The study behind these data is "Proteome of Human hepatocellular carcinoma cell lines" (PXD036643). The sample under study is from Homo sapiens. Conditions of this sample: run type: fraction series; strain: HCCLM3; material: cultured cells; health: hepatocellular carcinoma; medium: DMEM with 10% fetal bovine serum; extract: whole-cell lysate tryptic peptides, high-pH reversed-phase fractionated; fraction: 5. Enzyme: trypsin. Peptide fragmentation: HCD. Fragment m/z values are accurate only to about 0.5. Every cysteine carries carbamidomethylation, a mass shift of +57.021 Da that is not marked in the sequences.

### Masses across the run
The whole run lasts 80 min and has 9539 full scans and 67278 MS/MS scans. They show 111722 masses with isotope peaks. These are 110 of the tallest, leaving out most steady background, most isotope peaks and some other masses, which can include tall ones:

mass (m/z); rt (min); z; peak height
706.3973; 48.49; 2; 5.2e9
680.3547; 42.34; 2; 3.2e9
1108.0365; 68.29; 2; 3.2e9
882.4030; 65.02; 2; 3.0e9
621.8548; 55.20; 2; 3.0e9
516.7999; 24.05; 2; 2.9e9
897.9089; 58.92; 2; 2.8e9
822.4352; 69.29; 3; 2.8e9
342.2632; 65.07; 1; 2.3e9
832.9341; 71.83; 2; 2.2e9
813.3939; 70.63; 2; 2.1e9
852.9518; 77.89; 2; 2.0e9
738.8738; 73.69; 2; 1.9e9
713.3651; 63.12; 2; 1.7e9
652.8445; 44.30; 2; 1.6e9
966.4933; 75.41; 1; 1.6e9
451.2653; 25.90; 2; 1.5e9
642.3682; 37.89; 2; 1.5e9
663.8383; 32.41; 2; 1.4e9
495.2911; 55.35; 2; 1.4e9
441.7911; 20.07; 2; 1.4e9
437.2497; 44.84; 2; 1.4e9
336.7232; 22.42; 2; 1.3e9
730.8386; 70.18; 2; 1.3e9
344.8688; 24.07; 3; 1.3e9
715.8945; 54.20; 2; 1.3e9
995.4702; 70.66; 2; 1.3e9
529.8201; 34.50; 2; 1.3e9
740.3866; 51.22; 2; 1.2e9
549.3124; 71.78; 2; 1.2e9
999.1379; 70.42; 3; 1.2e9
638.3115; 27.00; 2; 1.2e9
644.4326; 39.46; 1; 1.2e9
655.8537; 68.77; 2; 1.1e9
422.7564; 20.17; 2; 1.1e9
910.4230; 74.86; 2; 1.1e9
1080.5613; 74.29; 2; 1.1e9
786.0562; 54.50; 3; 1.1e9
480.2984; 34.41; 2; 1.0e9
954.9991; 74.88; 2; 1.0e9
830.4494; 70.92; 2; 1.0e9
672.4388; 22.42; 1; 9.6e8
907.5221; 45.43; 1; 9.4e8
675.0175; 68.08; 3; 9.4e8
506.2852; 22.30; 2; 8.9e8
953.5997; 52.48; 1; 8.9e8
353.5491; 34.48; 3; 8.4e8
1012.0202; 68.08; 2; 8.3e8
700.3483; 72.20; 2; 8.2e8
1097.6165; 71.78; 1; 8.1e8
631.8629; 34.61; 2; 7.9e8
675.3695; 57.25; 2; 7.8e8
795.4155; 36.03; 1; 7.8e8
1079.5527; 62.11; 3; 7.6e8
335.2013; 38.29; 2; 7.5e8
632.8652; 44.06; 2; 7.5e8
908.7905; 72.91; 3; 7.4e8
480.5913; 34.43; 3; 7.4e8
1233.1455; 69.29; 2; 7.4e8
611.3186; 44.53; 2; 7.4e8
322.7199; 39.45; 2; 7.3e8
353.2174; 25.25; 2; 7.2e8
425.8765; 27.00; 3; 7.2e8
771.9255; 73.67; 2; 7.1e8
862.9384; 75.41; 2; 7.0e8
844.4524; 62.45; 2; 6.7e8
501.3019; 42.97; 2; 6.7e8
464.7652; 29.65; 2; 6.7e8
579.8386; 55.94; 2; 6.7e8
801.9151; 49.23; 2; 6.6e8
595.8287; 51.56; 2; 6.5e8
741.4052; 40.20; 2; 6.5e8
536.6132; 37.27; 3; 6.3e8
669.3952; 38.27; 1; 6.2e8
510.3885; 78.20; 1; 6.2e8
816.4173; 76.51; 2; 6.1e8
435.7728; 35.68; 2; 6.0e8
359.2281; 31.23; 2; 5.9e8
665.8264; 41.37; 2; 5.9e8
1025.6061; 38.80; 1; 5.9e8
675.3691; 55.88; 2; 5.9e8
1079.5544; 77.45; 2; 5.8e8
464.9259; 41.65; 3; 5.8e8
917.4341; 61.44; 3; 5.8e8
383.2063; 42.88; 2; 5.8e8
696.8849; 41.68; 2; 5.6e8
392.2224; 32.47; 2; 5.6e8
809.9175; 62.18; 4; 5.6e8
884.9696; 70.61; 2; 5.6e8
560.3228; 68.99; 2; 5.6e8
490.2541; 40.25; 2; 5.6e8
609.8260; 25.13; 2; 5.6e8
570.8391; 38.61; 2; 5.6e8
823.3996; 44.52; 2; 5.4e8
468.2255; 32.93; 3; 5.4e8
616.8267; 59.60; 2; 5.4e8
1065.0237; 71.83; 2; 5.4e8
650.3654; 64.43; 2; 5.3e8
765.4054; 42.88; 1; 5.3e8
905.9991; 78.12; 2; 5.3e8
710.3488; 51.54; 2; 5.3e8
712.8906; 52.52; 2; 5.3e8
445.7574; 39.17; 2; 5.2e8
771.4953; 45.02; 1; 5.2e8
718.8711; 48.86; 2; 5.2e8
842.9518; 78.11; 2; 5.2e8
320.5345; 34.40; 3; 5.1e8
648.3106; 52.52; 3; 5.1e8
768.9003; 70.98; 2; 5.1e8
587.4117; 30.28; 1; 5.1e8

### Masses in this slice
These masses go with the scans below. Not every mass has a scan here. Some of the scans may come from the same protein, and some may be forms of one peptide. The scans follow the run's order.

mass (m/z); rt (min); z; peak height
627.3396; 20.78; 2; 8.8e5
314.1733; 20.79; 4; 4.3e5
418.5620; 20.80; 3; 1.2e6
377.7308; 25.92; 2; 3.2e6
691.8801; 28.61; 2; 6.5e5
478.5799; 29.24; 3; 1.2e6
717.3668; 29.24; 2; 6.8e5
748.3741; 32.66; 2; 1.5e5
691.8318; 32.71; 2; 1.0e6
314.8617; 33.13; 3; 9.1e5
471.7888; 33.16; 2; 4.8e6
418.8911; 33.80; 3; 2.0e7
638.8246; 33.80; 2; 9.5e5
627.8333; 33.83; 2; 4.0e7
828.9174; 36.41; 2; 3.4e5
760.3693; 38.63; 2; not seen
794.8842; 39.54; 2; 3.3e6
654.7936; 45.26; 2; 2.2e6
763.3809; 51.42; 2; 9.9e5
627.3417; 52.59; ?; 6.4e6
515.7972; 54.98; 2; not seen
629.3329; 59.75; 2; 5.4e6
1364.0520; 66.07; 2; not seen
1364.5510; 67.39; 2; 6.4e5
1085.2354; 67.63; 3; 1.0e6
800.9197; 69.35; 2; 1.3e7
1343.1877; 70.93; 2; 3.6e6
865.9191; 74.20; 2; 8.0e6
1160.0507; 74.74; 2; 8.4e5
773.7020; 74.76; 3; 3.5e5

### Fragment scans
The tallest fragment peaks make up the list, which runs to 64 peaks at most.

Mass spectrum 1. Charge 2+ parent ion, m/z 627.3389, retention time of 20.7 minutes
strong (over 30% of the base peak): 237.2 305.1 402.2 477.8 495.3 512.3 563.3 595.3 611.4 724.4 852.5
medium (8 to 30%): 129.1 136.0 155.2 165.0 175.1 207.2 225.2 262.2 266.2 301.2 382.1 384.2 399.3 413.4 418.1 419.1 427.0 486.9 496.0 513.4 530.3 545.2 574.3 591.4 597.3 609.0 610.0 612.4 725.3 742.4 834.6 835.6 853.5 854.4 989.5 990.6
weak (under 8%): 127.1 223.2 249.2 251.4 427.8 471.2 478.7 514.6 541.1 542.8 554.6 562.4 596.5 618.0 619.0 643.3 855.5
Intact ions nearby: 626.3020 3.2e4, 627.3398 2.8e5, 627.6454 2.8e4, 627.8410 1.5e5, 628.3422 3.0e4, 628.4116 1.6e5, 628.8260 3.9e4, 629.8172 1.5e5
Matched peaks:
175.1 → y1
262.2 → y2
399.3 → y3
512.3 → y4
611.4 → y5
724.4 → y6
852.5 → y7
427.0 → y7++
989.5 → y8
402.2 → b3
530.3 → b4
643.3 → b5
742.4 → b6
855.5 → b7
384.2 → b3-H2O
237.2 → a2
495.3 → y8++ or y4-NH3
136.0 → imm Y
513.4 → y4 M+1
612.4 → y5 M+1
853.5 → y7 M+1
990.6 → y8 M+1
Sequence: TYHQLVLHSR
Certainty: 0.99
Source protein: Zinc finger protein 217 (ZNF217, O75362)

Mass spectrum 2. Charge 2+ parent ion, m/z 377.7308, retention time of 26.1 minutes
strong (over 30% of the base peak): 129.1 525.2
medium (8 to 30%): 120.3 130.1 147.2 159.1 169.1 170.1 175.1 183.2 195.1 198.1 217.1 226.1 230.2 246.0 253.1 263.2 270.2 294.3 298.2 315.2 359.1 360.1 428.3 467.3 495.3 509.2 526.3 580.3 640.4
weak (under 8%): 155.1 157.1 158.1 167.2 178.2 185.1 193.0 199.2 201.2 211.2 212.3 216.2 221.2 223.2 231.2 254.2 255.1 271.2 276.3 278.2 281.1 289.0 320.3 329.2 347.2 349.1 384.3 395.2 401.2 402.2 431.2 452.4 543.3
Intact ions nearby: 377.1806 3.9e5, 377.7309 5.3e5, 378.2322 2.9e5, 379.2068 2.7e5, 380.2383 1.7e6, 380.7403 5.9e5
Matched peaks:
175.1 → y1
428.3 → y4
525.2 → y5
263.2 → y5++
230.2 → b2
384.3 → b4
580.3 → b6
157.1 → y1-H2O
158.1 → y1-NH3
526.3 → y5 M+1
Sequence: KTPGPVR
Certainty: 0.95
Source protein: WAS/WASL-interacting protein family member 2 (WIPF2, Q8TF74)

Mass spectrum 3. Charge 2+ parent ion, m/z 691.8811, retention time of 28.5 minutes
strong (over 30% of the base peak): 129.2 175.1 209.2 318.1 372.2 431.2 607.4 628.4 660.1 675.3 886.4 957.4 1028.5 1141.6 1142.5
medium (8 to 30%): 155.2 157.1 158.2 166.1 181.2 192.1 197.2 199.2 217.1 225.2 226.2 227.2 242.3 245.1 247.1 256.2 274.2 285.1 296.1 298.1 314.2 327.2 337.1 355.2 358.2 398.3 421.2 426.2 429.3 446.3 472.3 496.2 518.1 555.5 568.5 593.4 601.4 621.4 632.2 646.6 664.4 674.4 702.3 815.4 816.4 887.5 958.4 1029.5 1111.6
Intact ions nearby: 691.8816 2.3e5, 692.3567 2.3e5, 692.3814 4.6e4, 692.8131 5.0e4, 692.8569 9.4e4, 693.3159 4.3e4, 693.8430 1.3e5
Matched peaks:
175.1 → y1
472.3 → y3
702.3 → y5
815.4 → y6
886.4 → y7
957.4 → y8
1028.5 → y9
1141.6 → y10
242.3 → b2
355.2 → b3
426.2 → b4
568.5 → b6
157.1 → y1-H2O
225.2 → b2-NH3
664.4 → b7-NH3
327.2 → a3
398.3 → a4
816.4 → y6 M+1
887.5 → y7 M+1
958.4 → y8 M+1
1029.5 → y9 M+1
1142.5 → y10 M+1
Sequence: KILAAALTECHR
Certainty: 0.99
Source protein: Ran GTPase-activating protein 1 (RANGAP1, P46060)

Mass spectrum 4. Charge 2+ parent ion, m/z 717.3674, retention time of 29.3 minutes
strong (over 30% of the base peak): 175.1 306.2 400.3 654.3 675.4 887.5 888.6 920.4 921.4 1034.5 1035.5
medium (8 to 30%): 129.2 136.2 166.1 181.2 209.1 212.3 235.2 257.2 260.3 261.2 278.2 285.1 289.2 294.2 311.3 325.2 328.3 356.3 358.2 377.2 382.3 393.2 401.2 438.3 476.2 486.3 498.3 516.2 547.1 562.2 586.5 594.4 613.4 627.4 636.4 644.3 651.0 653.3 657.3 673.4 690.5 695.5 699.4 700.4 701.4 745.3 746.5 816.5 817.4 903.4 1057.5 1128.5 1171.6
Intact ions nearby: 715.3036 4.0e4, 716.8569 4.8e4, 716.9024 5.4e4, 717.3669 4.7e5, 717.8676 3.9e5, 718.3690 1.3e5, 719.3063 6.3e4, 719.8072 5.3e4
Matched peaks:
175.1 → y1
289.2 → y2
516.2 → y4
644.3 → y5
745.3 → y6
816.5 → y7
887.5 → y8
1034.5 → y9
1171.6 → y10
586.5 → y10++
400.3 → b3
498.3 → y4-H2O
382.3 → b3-H2O
1128.5 → b10-NH3
235.2 → a2
401.2 → b3 M+1
746.5 → y6 M+1
817.4 → y7 M+1
888.6 → y8 M+1
1035.5 → y9 M+1
Sequence: YVHFAATQVQNR
Certainty: 0.99
Source protein: E3 ubiquitin-protein ligase TRIM33 (TRIM33, Q9UPN9)

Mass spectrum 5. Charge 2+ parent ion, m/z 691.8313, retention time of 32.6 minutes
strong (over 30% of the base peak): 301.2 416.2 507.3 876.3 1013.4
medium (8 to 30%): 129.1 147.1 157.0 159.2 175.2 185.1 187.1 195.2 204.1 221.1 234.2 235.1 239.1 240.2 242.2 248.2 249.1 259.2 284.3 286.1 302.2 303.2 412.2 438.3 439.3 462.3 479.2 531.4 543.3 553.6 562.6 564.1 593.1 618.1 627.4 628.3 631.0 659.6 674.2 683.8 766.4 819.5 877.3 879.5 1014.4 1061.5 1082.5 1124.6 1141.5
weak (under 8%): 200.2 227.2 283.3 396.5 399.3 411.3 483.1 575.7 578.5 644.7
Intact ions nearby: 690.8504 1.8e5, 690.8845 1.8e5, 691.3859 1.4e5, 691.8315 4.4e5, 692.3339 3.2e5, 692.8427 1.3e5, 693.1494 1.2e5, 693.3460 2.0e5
Matched peaks:
175.2 → y1
416.2 → y4
531.4 → y5
819.5 → y7
876.3 → y8
1013.4 → y9
1141.5 → y10
129.1 → b2
242.2 → b3
507.3 → b5
564.1 → b6
157.0 → y1-H2O
286.1 → y3-NH3
399.3 → y4-NH3
1124.6 → y10-NH3
479.2 → a5
877.3 → y8 M+1
1014.4 → y9 M+1
Sequence: AGIQHGCQDIGAR
Certainty: 0.99
Source protein: Inosine-5'-monophosphate dehydrogenase 1 (IMPDH1, P20839)

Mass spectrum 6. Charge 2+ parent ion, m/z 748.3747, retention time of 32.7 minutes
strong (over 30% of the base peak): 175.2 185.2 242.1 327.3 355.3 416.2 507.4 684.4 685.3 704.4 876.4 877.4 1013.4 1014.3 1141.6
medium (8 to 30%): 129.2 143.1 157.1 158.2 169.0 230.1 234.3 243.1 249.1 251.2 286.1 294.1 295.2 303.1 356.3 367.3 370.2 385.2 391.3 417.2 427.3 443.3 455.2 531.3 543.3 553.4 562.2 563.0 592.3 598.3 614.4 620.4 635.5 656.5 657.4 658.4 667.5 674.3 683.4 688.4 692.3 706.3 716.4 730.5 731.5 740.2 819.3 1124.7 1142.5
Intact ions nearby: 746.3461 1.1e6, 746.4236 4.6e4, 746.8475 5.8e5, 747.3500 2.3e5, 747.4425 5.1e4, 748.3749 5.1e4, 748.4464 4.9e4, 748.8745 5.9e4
Against scan 5, this peptide measures about 113.09 Da heavier. Shared peaks include scan 5's y1, y4, y5, y8, y9 and y10. Moved by the same mass: that scan's b2 to 242.1 (b3 here), b3 to 355.3 (b4 here), b5 to 620.4 (b6 here).
Matched peaks:
175.2 → y1
303.1 → y3
416.2 → y4
531.3 → y5
876.4 → y8
1013.4 → y9
507.4 → y9++
1141.6 → y10
656.5 → y12++
185.2 → b2
242.1 → b3
355.3 → b4
620.4 → b6
327.3 → a4
592.3 → a6
157.1 → a2 or y1-H2O
819.3 → y7 or b8-H2O
417.2 → y4 M+1
877.4 → y8 M+1
1142.5 → y10 M+1
Sequence: IAGIQHGCQDIGAR
Certainty: 0.99
Source protein: Inosine-5'-monophosphate dehydrogenase 1 (IMPDH1, P20839)

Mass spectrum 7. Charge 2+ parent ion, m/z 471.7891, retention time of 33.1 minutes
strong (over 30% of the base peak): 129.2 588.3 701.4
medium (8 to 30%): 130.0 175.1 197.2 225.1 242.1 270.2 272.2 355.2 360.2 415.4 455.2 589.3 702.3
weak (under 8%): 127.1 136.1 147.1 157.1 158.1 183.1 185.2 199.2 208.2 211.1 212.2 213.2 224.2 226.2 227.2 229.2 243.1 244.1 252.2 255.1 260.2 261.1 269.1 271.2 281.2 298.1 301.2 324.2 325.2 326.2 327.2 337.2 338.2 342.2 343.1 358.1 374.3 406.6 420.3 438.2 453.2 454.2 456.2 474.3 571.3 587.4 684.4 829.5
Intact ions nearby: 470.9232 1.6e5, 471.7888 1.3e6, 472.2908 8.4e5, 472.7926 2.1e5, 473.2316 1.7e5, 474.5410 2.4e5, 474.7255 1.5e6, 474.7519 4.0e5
Matched peaks:
175.1 → y1
360.2 → y3
588.3 → y5
701.4 → y6
829.5 → y7
415.4 → y7++
242.1 → b2
355.2 → b3
157.1 → y1-H2O
272.2 → y2-NH3
343.1 → y3-NH3
571.3 → y5-NH3
684.4 → y6-NH3
224.2 → b2-H2O
225.1 → b2-NH3
337.2 → b3-H2O
453.2 → b4-NH3
589.3 → y5 M+1
702.3 → y6 M+1
Sequence: LKIDLANR
Certainty: 0.85

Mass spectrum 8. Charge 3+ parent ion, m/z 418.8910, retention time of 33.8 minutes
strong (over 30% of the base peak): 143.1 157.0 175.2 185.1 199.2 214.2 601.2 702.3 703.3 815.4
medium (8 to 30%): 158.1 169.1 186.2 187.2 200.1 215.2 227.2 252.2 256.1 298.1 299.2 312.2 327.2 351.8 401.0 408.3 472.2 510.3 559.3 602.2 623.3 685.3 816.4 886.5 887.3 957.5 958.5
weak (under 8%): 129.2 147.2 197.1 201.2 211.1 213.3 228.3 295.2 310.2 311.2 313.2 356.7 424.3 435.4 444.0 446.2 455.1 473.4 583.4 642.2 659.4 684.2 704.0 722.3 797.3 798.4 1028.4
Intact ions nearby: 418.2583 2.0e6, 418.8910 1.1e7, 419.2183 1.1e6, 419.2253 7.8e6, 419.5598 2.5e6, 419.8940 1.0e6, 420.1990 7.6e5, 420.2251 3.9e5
Relative to scan 3, this peptide measures about 128.10 Da lighter. Recurring here: scan 3's y1, y3, y5, y6, y7, y8 and y9. Shifted by that mass: scan 3's b3 to 227.2 (b2 here), b4 to 298.1 (b3 here).
Matched peaks:
175.2 → y1
312.2 → y2
472.2 → y3
601.2 → y4
702.3 → y5
351.8 → y5++
815.4 → y6
408.3 → y6++
886.5 → y7
957.5 → y8
1028.4 → y9
227.2 → b2
298.1 → b3
185.1 → b4++
295.2 → y2-NH3
455.1 → y3-NH3
685.3 → y5-NH3
199.2 → a2
157.0 → y2++ or y1-H2O
473.4 → y3 M+1
602.2 → y4 M+1
703.3 → y5 M+1
816.4 → y6 M+1
887.3 → y7 M+1
958.5 → y8 M+1
Sequence: ILAAALTECHR
Certainty: 0.99
Source protein: Ran GTPase-activating protein 1 (RANGAP1, P46060)

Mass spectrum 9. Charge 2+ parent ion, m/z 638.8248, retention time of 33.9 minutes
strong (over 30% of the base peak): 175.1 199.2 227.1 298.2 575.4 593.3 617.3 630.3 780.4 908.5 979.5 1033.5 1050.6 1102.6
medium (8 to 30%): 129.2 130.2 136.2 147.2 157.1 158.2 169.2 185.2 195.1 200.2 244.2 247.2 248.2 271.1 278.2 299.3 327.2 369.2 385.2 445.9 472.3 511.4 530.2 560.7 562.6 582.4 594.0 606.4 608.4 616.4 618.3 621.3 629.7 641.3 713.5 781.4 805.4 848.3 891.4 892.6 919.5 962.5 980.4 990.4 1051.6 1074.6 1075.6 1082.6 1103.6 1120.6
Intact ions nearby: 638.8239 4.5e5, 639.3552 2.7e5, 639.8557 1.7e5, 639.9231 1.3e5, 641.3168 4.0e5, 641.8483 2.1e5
Relative to scan 8, this peptide measures about 21.98 Da heavier. Shared peaks include scan 8's b2, b3, y1 and y3. Shifted by that mass: scan 8's y7 to 908.5, y8 to 979.5, y9 to 1050.6.
Matched peaks:
175.1 → y1
472.3 → y3
908.5 → y7
979.5 → y8
1050.6 → y9
582.4 → y10++
227.1 → b2
298.2 → b3
369.2 → b4
805.4 → b8
1102.6 → b10
157.1 → y1-H2O
891.4 → y7-NH3
962.5 → y8-NH3
199.2 → a2
629.7 → precursor-H2O++
892.6 → y7-NH3 M+1
980.4 → y8 M+1
1051.6 → y9 M+1
1103.6 → b10 M+1
Sequence: ILAAALTECHR with a sodium ion in place of a proton (+21.982 Da) (unlocalised)
Certainty: 0.90
Source protein: Ran GTPase-activating protein 1 (RANGAP1, P46060)

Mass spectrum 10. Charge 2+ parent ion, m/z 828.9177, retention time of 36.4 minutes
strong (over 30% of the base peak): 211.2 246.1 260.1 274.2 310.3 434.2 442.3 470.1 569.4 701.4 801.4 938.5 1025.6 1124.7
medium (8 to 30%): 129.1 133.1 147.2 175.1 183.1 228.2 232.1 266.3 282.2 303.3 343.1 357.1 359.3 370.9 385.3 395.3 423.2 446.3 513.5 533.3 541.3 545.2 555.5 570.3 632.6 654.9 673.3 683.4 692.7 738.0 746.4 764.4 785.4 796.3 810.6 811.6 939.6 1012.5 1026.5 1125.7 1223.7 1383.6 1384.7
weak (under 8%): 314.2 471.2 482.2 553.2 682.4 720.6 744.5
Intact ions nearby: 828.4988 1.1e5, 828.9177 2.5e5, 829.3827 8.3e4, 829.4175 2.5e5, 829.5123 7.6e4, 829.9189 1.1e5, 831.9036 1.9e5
Matched peaks:
175.1 → y1
359.3 → y3
446.3 → y4
545.2 → y5
673.3 → y6
744.5 → y7
801.4 → y8
938.5 → y9
470.1 → y9++
1025.6 → y10
513.5 → y10++
1124.7 → y11
1223.7 → y12
1383.6 → y13
692.7 → y13++
274.2 → b2
434.2 → b3
533.3 → b4
683.4 → y13-H2O++
701.4 → b6-H2O
133.1 → a1
246.1 → a2
939.6 → y9 M+1
1026.5 → y10 M+1
1125.7 → y11 M+1
1384.7 → y13 M+1
Sequence: CICVVSHGAQVSALR
Certainty: 0.99
Source protein: 3'-5' exoribonuclease HELZ2 (HELZ2, Q9BYK8)

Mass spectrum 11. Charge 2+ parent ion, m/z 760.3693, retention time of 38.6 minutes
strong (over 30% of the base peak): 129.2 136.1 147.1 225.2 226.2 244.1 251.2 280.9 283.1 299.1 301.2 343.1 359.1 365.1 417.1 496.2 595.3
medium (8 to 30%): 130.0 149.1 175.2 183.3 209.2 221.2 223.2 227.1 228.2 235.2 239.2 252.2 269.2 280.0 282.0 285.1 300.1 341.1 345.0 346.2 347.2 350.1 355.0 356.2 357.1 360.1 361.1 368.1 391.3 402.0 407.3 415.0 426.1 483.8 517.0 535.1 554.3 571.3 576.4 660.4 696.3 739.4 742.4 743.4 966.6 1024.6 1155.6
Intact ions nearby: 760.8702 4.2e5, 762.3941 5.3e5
Matched peaks:
147.1 → y1
244.1 → y2
391.3 → y3
554.3 → y4
1024.6 → y8
1155.6 → y9
228.2 → b2
365.1 → b3
496.2 → b4
595.3 → b5
966.6 → b8
129.2 → y1-H2O
347.2 → b3-H2O
136.1 → imm Y
Sequence: LNHMVQQDYFPK
Certainty: 0.99
Source protein: Ran GTPase-activating protein 1 (RANGAP1, P46060)

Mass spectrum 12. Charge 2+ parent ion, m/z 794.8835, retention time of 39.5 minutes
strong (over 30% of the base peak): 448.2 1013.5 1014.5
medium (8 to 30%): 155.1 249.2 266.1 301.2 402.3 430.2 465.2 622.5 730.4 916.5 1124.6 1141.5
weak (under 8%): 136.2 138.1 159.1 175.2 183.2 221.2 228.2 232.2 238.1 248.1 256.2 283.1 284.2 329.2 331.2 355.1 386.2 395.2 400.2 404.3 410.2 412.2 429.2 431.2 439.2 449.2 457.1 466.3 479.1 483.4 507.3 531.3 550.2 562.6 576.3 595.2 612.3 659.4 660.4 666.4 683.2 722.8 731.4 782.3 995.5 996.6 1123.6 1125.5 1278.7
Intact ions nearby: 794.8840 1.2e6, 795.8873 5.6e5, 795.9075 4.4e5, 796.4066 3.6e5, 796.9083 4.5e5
Matched peaks:
175.2 → y1
232.2 → y2
331.2 → y3
402.3 → y4
531.3 → y5
659.4 → y6
730.4 → y7
916.5 → y8
1013.5 → y9
507.3 → y9++
1141.5 → y10
1278.7 → y11
448.2 → b3
576.3 → b4
995.5 → y9-H2O
996.6 → y9-NH3
1123.6 → y10-H2O
1124.6 → y10-NH3
430.2 → b3-H2O
283.1 → a2
136.2 → imm Y
159.1 → imm W
449.2 → b3 M+1
731.4 → y7 M+1
1014.5 → y9 M+1
1125.5 → y10-NH3 M+1
Sequence: FYHQPWAQEAVGR
Certainty: 0.99
Source protein: SWI/SNF-related matrix-associated actin-dependent regulator of chromatin subfamily D member 2 (SMARCD2, Q92925)

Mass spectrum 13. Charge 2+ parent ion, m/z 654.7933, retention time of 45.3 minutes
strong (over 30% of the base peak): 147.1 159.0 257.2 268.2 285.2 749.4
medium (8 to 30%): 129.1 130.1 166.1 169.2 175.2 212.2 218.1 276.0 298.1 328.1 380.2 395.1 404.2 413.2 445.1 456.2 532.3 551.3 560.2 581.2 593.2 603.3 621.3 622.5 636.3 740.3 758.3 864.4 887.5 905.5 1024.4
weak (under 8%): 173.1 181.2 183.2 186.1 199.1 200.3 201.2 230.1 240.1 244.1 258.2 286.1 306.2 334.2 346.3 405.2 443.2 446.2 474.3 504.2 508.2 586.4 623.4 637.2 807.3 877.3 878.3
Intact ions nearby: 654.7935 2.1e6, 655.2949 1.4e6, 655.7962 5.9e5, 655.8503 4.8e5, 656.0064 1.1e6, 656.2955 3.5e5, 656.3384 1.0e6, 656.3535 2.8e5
Matched peaks:
147.1 → y1
218.1 → y2
404.2 → y3
551.3 → y4
749.4 → y6
864.4 → y7
1024.4 → y8
581.2 → y9++
285.2 → b2
445.1 → b3
560.2 → b4
758.3 → b6
129.1 → y1-H2O
740.3 → b6-H2O
257.2 → a2
532.3 → a4
877.3 → a7
159.0 → imm W
405.2 → y3 M+1
446.2 → b3 M+1
Sequence: FHCDPTFWAK
Certainty: 0.99
Source protein: E3 ubiquitin-protein ligase TRIM33 (TRIM33, Q9UPN9)

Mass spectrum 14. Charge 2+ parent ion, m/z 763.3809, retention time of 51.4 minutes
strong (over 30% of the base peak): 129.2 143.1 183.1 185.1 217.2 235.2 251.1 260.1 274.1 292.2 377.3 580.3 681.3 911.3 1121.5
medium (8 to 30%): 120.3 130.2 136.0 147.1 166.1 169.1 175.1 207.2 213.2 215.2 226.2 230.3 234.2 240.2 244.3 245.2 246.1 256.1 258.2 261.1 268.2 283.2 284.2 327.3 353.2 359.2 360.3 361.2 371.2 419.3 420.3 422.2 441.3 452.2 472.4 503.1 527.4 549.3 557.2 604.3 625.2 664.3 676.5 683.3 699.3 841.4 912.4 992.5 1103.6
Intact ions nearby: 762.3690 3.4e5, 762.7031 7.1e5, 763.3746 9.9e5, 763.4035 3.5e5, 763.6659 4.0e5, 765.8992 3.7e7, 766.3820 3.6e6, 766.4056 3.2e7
Matched peaks:
147.1 → y1
234.2 → y2
422.2 → y4
580.3 → y6
681.3 → y7
911.3 → y9
1121.5 → y11
235.2 → b2
292.2 → b3
129.2 → y1-H2O
664.3 → y7-NH3
1103.6 → y11-H2O
217.2 → b2-H2O
274.1 → b3-H2O
207.2 → a2
377.3 → a4
912.4 → y9 M+1
Sequence: FSGIPITETGTMGSK
Certainty: 0.99
Source protein: Inosine-5'-monophosphate dehydrogenase 1 (IMPDH1, P20839)

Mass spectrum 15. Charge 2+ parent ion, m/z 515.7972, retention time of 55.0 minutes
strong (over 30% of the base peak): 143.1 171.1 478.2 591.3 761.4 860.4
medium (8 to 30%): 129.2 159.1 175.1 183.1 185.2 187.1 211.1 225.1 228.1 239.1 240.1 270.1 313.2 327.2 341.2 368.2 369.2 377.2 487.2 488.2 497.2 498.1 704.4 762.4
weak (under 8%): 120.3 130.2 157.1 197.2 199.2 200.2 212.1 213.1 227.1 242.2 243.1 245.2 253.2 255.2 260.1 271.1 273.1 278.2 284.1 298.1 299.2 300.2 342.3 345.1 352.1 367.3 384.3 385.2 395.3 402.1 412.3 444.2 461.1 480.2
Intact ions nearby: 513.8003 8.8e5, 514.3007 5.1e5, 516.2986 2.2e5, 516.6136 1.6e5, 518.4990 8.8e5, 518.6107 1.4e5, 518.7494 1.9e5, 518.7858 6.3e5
Matched peaks:
175.1 → y1
377.2 → y3
478.2 → y4
591.3 → y5
704.4 → y6
761.4 → y7
860.4 → y8
487.2 → y9++
171.1 → b2
270.1 → b3
327.2 → b4
157.1 → y1-H2O
273.1 → y2-NH3
461.1 → y4-NH3
143.1 → a2
242.2 → a3
412.3 → a5
762.4 → y7 M+1
Sequence: GIVGLLTSDR
Certainty: 0.99
Source protein: N-acetylglucosamine-6-phosphate deacetylase (AMDHD2, Q9Y303)

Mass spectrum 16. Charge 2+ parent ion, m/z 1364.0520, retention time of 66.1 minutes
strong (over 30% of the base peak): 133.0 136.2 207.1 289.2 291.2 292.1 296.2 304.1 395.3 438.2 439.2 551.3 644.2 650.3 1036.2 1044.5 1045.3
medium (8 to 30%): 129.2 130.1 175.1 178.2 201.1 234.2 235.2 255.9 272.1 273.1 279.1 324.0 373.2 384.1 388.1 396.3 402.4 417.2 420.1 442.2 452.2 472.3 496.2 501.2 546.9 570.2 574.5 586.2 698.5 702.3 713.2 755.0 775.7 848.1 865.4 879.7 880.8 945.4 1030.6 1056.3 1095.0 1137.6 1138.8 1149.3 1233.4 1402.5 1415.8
Matched peaks:
234.2 → y2
291.2 → y3
438.2 → y4
551.3 → y5
650.3 → y6
1137.6 → y10
1415.8 → y12
235.2 → b2
395.3 → b3
1149.3 → b9
129.2 → y1-H2O
273.1 → y3-H2O
420.1 → y4-H2O
713.2 → b6-NH3
207.1 → a2
702.3 → a6
136.2 → imm Y
396.3 → b3 M+1
439.2 → y4 M+1
1138.8 → y10 M+1
Sequence: AYCYN(+0.98)GMCQYYDAQCQVIFGSK
Certainty: 0.90
Source protein: Disintegrin and metalloproteinase domain-containing protein 9 (ADAM9, Q13443)

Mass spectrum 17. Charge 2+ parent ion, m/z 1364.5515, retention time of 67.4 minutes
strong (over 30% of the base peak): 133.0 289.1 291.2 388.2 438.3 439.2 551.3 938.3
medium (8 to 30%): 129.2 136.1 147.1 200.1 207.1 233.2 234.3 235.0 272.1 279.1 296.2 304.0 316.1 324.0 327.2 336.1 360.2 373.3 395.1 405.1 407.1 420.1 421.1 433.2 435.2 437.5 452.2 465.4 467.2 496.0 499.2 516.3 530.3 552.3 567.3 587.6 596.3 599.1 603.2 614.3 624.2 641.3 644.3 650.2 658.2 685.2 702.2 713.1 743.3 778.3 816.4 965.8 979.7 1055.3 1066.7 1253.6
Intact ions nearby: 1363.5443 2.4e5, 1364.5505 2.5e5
Matched peaks:
147.1 → y1
291.2 → y3
438.3 → y4
551.3 → y5
650.2 → y6
778.3 → y7
938.3 → y8
235.0 → b2
395.1 → b3
713.1 → b6-NH3
207.1 → a2
530.3 → a4
702.2 → a6
136.1 → imm Y
552.3 → y5 M+1
Sequence: AYCYN(+0.98)GMCQYYDAQCQVIFGSK picked at isotope +1
Certainty: 0.85
Source protein: Disintegrin and metalloproteinase domain-containing protein 9 (ADAM9, Q13443)

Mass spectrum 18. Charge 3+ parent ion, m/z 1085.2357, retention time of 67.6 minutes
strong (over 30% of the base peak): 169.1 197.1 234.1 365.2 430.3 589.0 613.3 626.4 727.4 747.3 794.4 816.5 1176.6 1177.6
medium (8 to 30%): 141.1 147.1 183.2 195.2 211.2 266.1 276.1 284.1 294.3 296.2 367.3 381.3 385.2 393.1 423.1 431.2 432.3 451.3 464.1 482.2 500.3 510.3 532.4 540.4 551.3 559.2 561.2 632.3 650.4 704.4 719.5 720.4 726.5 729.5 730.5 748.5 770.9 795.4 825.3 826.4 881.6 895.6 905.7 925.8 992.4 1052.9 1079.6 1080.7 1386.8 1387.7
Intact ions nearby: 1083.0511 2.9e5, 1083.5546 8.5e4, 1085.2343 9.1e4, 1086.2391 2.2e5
Matched peaks: no ion series assigned
Sequence: no reliable match

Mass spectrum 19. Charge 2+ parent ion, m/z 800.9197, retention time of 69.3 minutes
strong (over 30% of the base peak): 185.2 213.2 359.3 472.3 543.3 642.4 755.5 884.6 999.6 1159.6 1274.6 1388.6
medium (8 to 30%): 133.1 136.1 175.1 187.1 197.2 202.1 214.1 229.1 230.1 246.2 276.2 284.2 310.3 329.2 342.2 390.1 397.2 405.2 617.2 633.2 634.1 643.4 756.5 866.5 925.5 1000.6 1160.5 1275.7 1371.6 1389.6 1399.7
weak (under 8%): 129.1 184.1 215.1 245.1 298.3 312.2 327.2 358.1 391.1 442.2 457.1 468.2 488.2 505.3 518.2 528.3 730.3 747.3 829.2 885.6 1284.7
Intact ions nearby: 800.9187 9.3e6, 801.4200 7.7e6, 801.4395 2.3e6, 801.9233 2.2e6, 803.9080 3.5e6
Matched peaks:
175.1 → y1
246.2 → y2
359.3 → y3
472.3 → y4
543.3 → y5
642.4 → y6
755.5 → y7
884.6 → y8
999.6 → y9
1159.6 → y10
1274.6 → y11
1388.6 → y12
213.2 → b2
327.2 → b3
442.2 → b4
229.1 → y2-NH3
342.2 → y3-NH3
866.5 → y8-H2O
1371.6 → y12-NH3
310.3 → b3-NH3
829.2 → b7-NH3
185.2 → a2
643.4 → y6 M+1
756.5 → y7 M+1
885.6 → y8 M+1
1000.6 → y9 M+1
1160.5 → y10 M+1
1275.7 → y11 M+1
1389.6 → y12 M+1
Sequence: IVNDCDELVAIIAR
Certainty: 0.99
Source protein: Inosine-5'-monophosphate dehydrogenase 1 (IMPDH1, P20839)

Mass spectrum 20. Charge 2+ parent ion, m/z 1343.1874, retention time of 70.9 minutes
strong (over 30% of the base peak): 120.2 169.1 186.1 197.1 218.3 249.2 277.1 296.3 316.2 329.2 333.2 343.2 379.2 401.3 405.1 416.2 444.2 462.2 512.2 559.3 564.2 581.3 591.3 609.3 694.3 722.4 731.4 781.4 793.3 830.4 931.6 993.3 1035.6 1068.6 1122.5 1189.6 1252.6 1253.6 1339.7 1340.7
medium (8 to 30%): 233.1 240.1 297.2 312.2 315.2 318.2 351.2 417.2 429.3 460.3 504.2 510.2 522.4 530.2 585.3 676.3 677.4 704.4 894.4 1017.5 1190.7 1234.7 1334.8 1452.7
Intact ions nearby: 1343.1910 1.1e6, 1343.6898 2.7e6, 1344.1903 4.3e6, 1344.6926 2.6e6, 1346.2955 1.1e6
Matched peaks:
218.3 → y2
460.3 → y4
559.3 → y5
731.4 → y7
830.4 → y8
931.6 → y9
1068.6 → y10
1252.6 → y12
1339.7 → y13
1452.7 → y14
277.1 → b2
405.1 → b3
462.2 → b4
609.3 → b5
722.4 → b6
1035.6 → b9
444.2 → b4-H2O
591.3 → b5-H2O
704.4 → b6-H2O
1017.5 → b9-H2O
249.2 → a2
581.3 → a5
694.3 → a6
1234.7 → b23++ or y12-H2O
1253.6 → y12 M+1
1340.7 → y13 M+1
Sequence: FEQGFITDPVVLSPSHTVGDVLEAK
Certainty: 0.98
Source protein: Inosine-5'-monophosphate dehydrogenase 1 (IMPDH1, P20839)

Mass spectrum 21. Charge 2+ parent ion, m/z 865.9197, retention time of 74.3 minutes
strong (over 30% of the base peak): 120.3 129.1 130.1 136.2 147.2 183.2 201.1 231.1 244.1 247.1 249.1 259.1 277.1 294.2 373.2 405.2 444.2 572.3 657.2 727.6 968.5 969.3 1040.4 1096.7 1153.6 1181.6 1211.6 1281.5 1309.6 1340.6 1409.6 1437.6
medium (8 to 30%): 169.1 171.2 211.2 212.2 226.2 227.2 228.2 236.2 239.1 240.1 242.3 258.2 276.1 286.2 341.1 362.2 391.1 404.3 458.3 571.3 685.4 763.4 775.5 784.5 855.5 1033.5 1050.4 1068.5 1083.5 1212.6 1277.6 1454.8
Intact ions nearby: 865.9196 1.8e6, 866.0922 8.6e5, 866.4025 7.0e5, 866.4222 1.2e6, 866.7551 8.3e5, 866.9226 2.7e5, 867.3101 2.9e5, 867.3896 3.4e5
Matched peaks: no ion series assigned
Sequence: unassigned

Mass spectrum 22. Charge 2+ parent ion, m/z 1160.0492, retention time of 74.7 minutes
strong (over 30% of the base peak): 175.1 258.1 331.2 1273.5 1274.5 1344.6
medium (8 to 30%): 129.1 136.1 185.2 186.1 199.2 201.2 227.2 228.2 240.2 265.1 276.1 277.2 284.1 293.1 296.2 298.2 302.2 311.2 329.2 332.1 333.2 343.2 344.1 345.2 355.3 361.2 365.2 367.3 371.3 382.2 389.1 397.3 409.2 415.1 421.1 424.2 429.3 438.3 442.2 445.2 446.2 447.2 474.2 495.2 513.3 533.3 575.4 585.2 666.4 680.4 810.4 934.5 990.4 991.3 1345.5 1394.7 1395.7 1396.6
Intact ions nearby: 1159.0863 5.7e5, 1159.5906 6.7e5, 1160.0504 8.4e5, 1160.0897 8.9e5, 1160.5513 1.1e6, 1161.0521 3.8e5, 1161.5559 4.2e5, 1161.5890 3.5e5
Matched peaks:
175.1 → y1
331.2 → y3
446.2 → y4
533.3 → y5
680.4 → y6
990.4 → y8
1273.5 → y11
1344.6 → y12
276.1 → b3
389.1 → b4
258.1 → b3-H2O
361.2 → a4
474.2 → a5
136.1 → imm Y
1274.5 → y11 M+1
1345.5 → y12 M+1
Sequence: MGSLLAATTEAPGEYFFSDGVR
Certainty: 0.90
Source protein: Inosine-5'-monophosphate dehydrogenase 1 (IMPDH1, P20839)

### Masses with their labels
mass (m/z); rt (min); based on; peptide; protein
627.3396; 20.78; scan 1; TYHQLVLHSR; ZNF217
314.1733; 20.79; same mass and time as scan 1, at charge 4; TYHQLVLHSR; ZNF217
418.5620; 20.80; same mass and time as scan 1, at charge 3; TYHQLVLHSR; ZNF217
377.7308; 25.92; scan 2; KTPGPVR; WIPF2
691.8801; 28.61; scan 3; KILAAALTECHR; RANGAP1
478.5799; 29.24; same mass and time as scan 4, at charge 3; YVHFAATQVQNR; TRIM33
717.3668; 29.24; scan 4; YVHFAATQVQNR; TRIM33
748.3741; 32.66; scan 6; IAGIQHGCQDIGAR; IMPDH1
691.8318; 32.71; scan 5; AGIQHGCQDIGAR; IMPDH1
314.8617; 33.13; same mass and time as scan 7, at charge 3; LKIDLANR; -
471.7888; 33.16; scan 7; LKIDLANR; -
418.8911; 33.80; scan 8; ILAAALTECHR; RANGAP1
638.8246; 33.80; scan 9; ILAAALTECHR with a sodium ion in place of a proton (+21.982 Da); the site is not settled; RANGAP1
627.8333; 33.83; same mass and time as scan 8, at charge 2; ILAAALTECHR; RANGAP1
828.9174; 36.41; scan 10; CICVVSHGAQVSALR; HELZ2
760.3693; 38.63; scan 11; LNHMVQQDYFPK; RANGAP1
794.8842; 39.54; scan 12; FYHQPWAQEAVGR; SMARCD2
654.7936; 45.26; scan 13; FHCDPTFWAK; TRIM33
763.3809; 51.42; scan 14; FSGIPITETGTMGSK; IMPDH1
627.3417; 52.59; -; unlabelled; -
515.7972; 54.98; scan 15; GIVGLLTSDR; AMDHD2
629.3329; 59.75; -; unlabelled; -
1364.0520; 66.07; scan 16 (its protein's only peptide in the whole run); AYCYN(+0.98)GMCQYYDAQCQVIFGSK; ADAM9 (rests on one peptide)
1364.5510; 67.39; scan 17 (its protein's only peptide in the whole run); AYCYN(+0.98)GMCQYYDAQCQVIFGSK picked at isotope +1; ADAM9 (rests on one peptide)
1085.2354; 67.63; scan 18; unlabelled; -
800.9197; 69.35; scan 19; IVNDCDELVAIIAR; IMPDH1
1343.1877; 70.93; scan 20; FEQGFITDPVVLSPSHTVGDVLEAK; IMPDH1
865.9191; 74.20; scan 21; unlabelled; -
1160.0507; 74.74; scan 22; MGSLLAATTEAPGEYFFSDGVR; IMPDH1
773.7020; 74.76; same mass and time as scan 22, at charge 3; MGSLLAATTEAPGEYFFSDGVR; IMPDH1

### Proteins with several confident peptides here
- Scans 3, 8, 9 and 11: 3 peptides of Ran GTPase-activating protein 1 (RANGAP1, P46060). These scans cover residues 160-171 and 542-553 of its 587 residues.
- Scans 4 and 13: 2 peptides of E3 ubiquitin-protein ligase TRIM33 (TRIM33, Q9UPN9). These scans cover residues 336-347 and 459-468 of its 1127 residues.
- Scans 5, 6, 14, 19, 20 and 22: 6 peptides of Inosine-5'-monophosphate dehydrogenase 1 (IMPDH1, P20839). These scans cover residues 110-134, 139-153, 211-224, 386-407 and 461-474 of its 514 residues.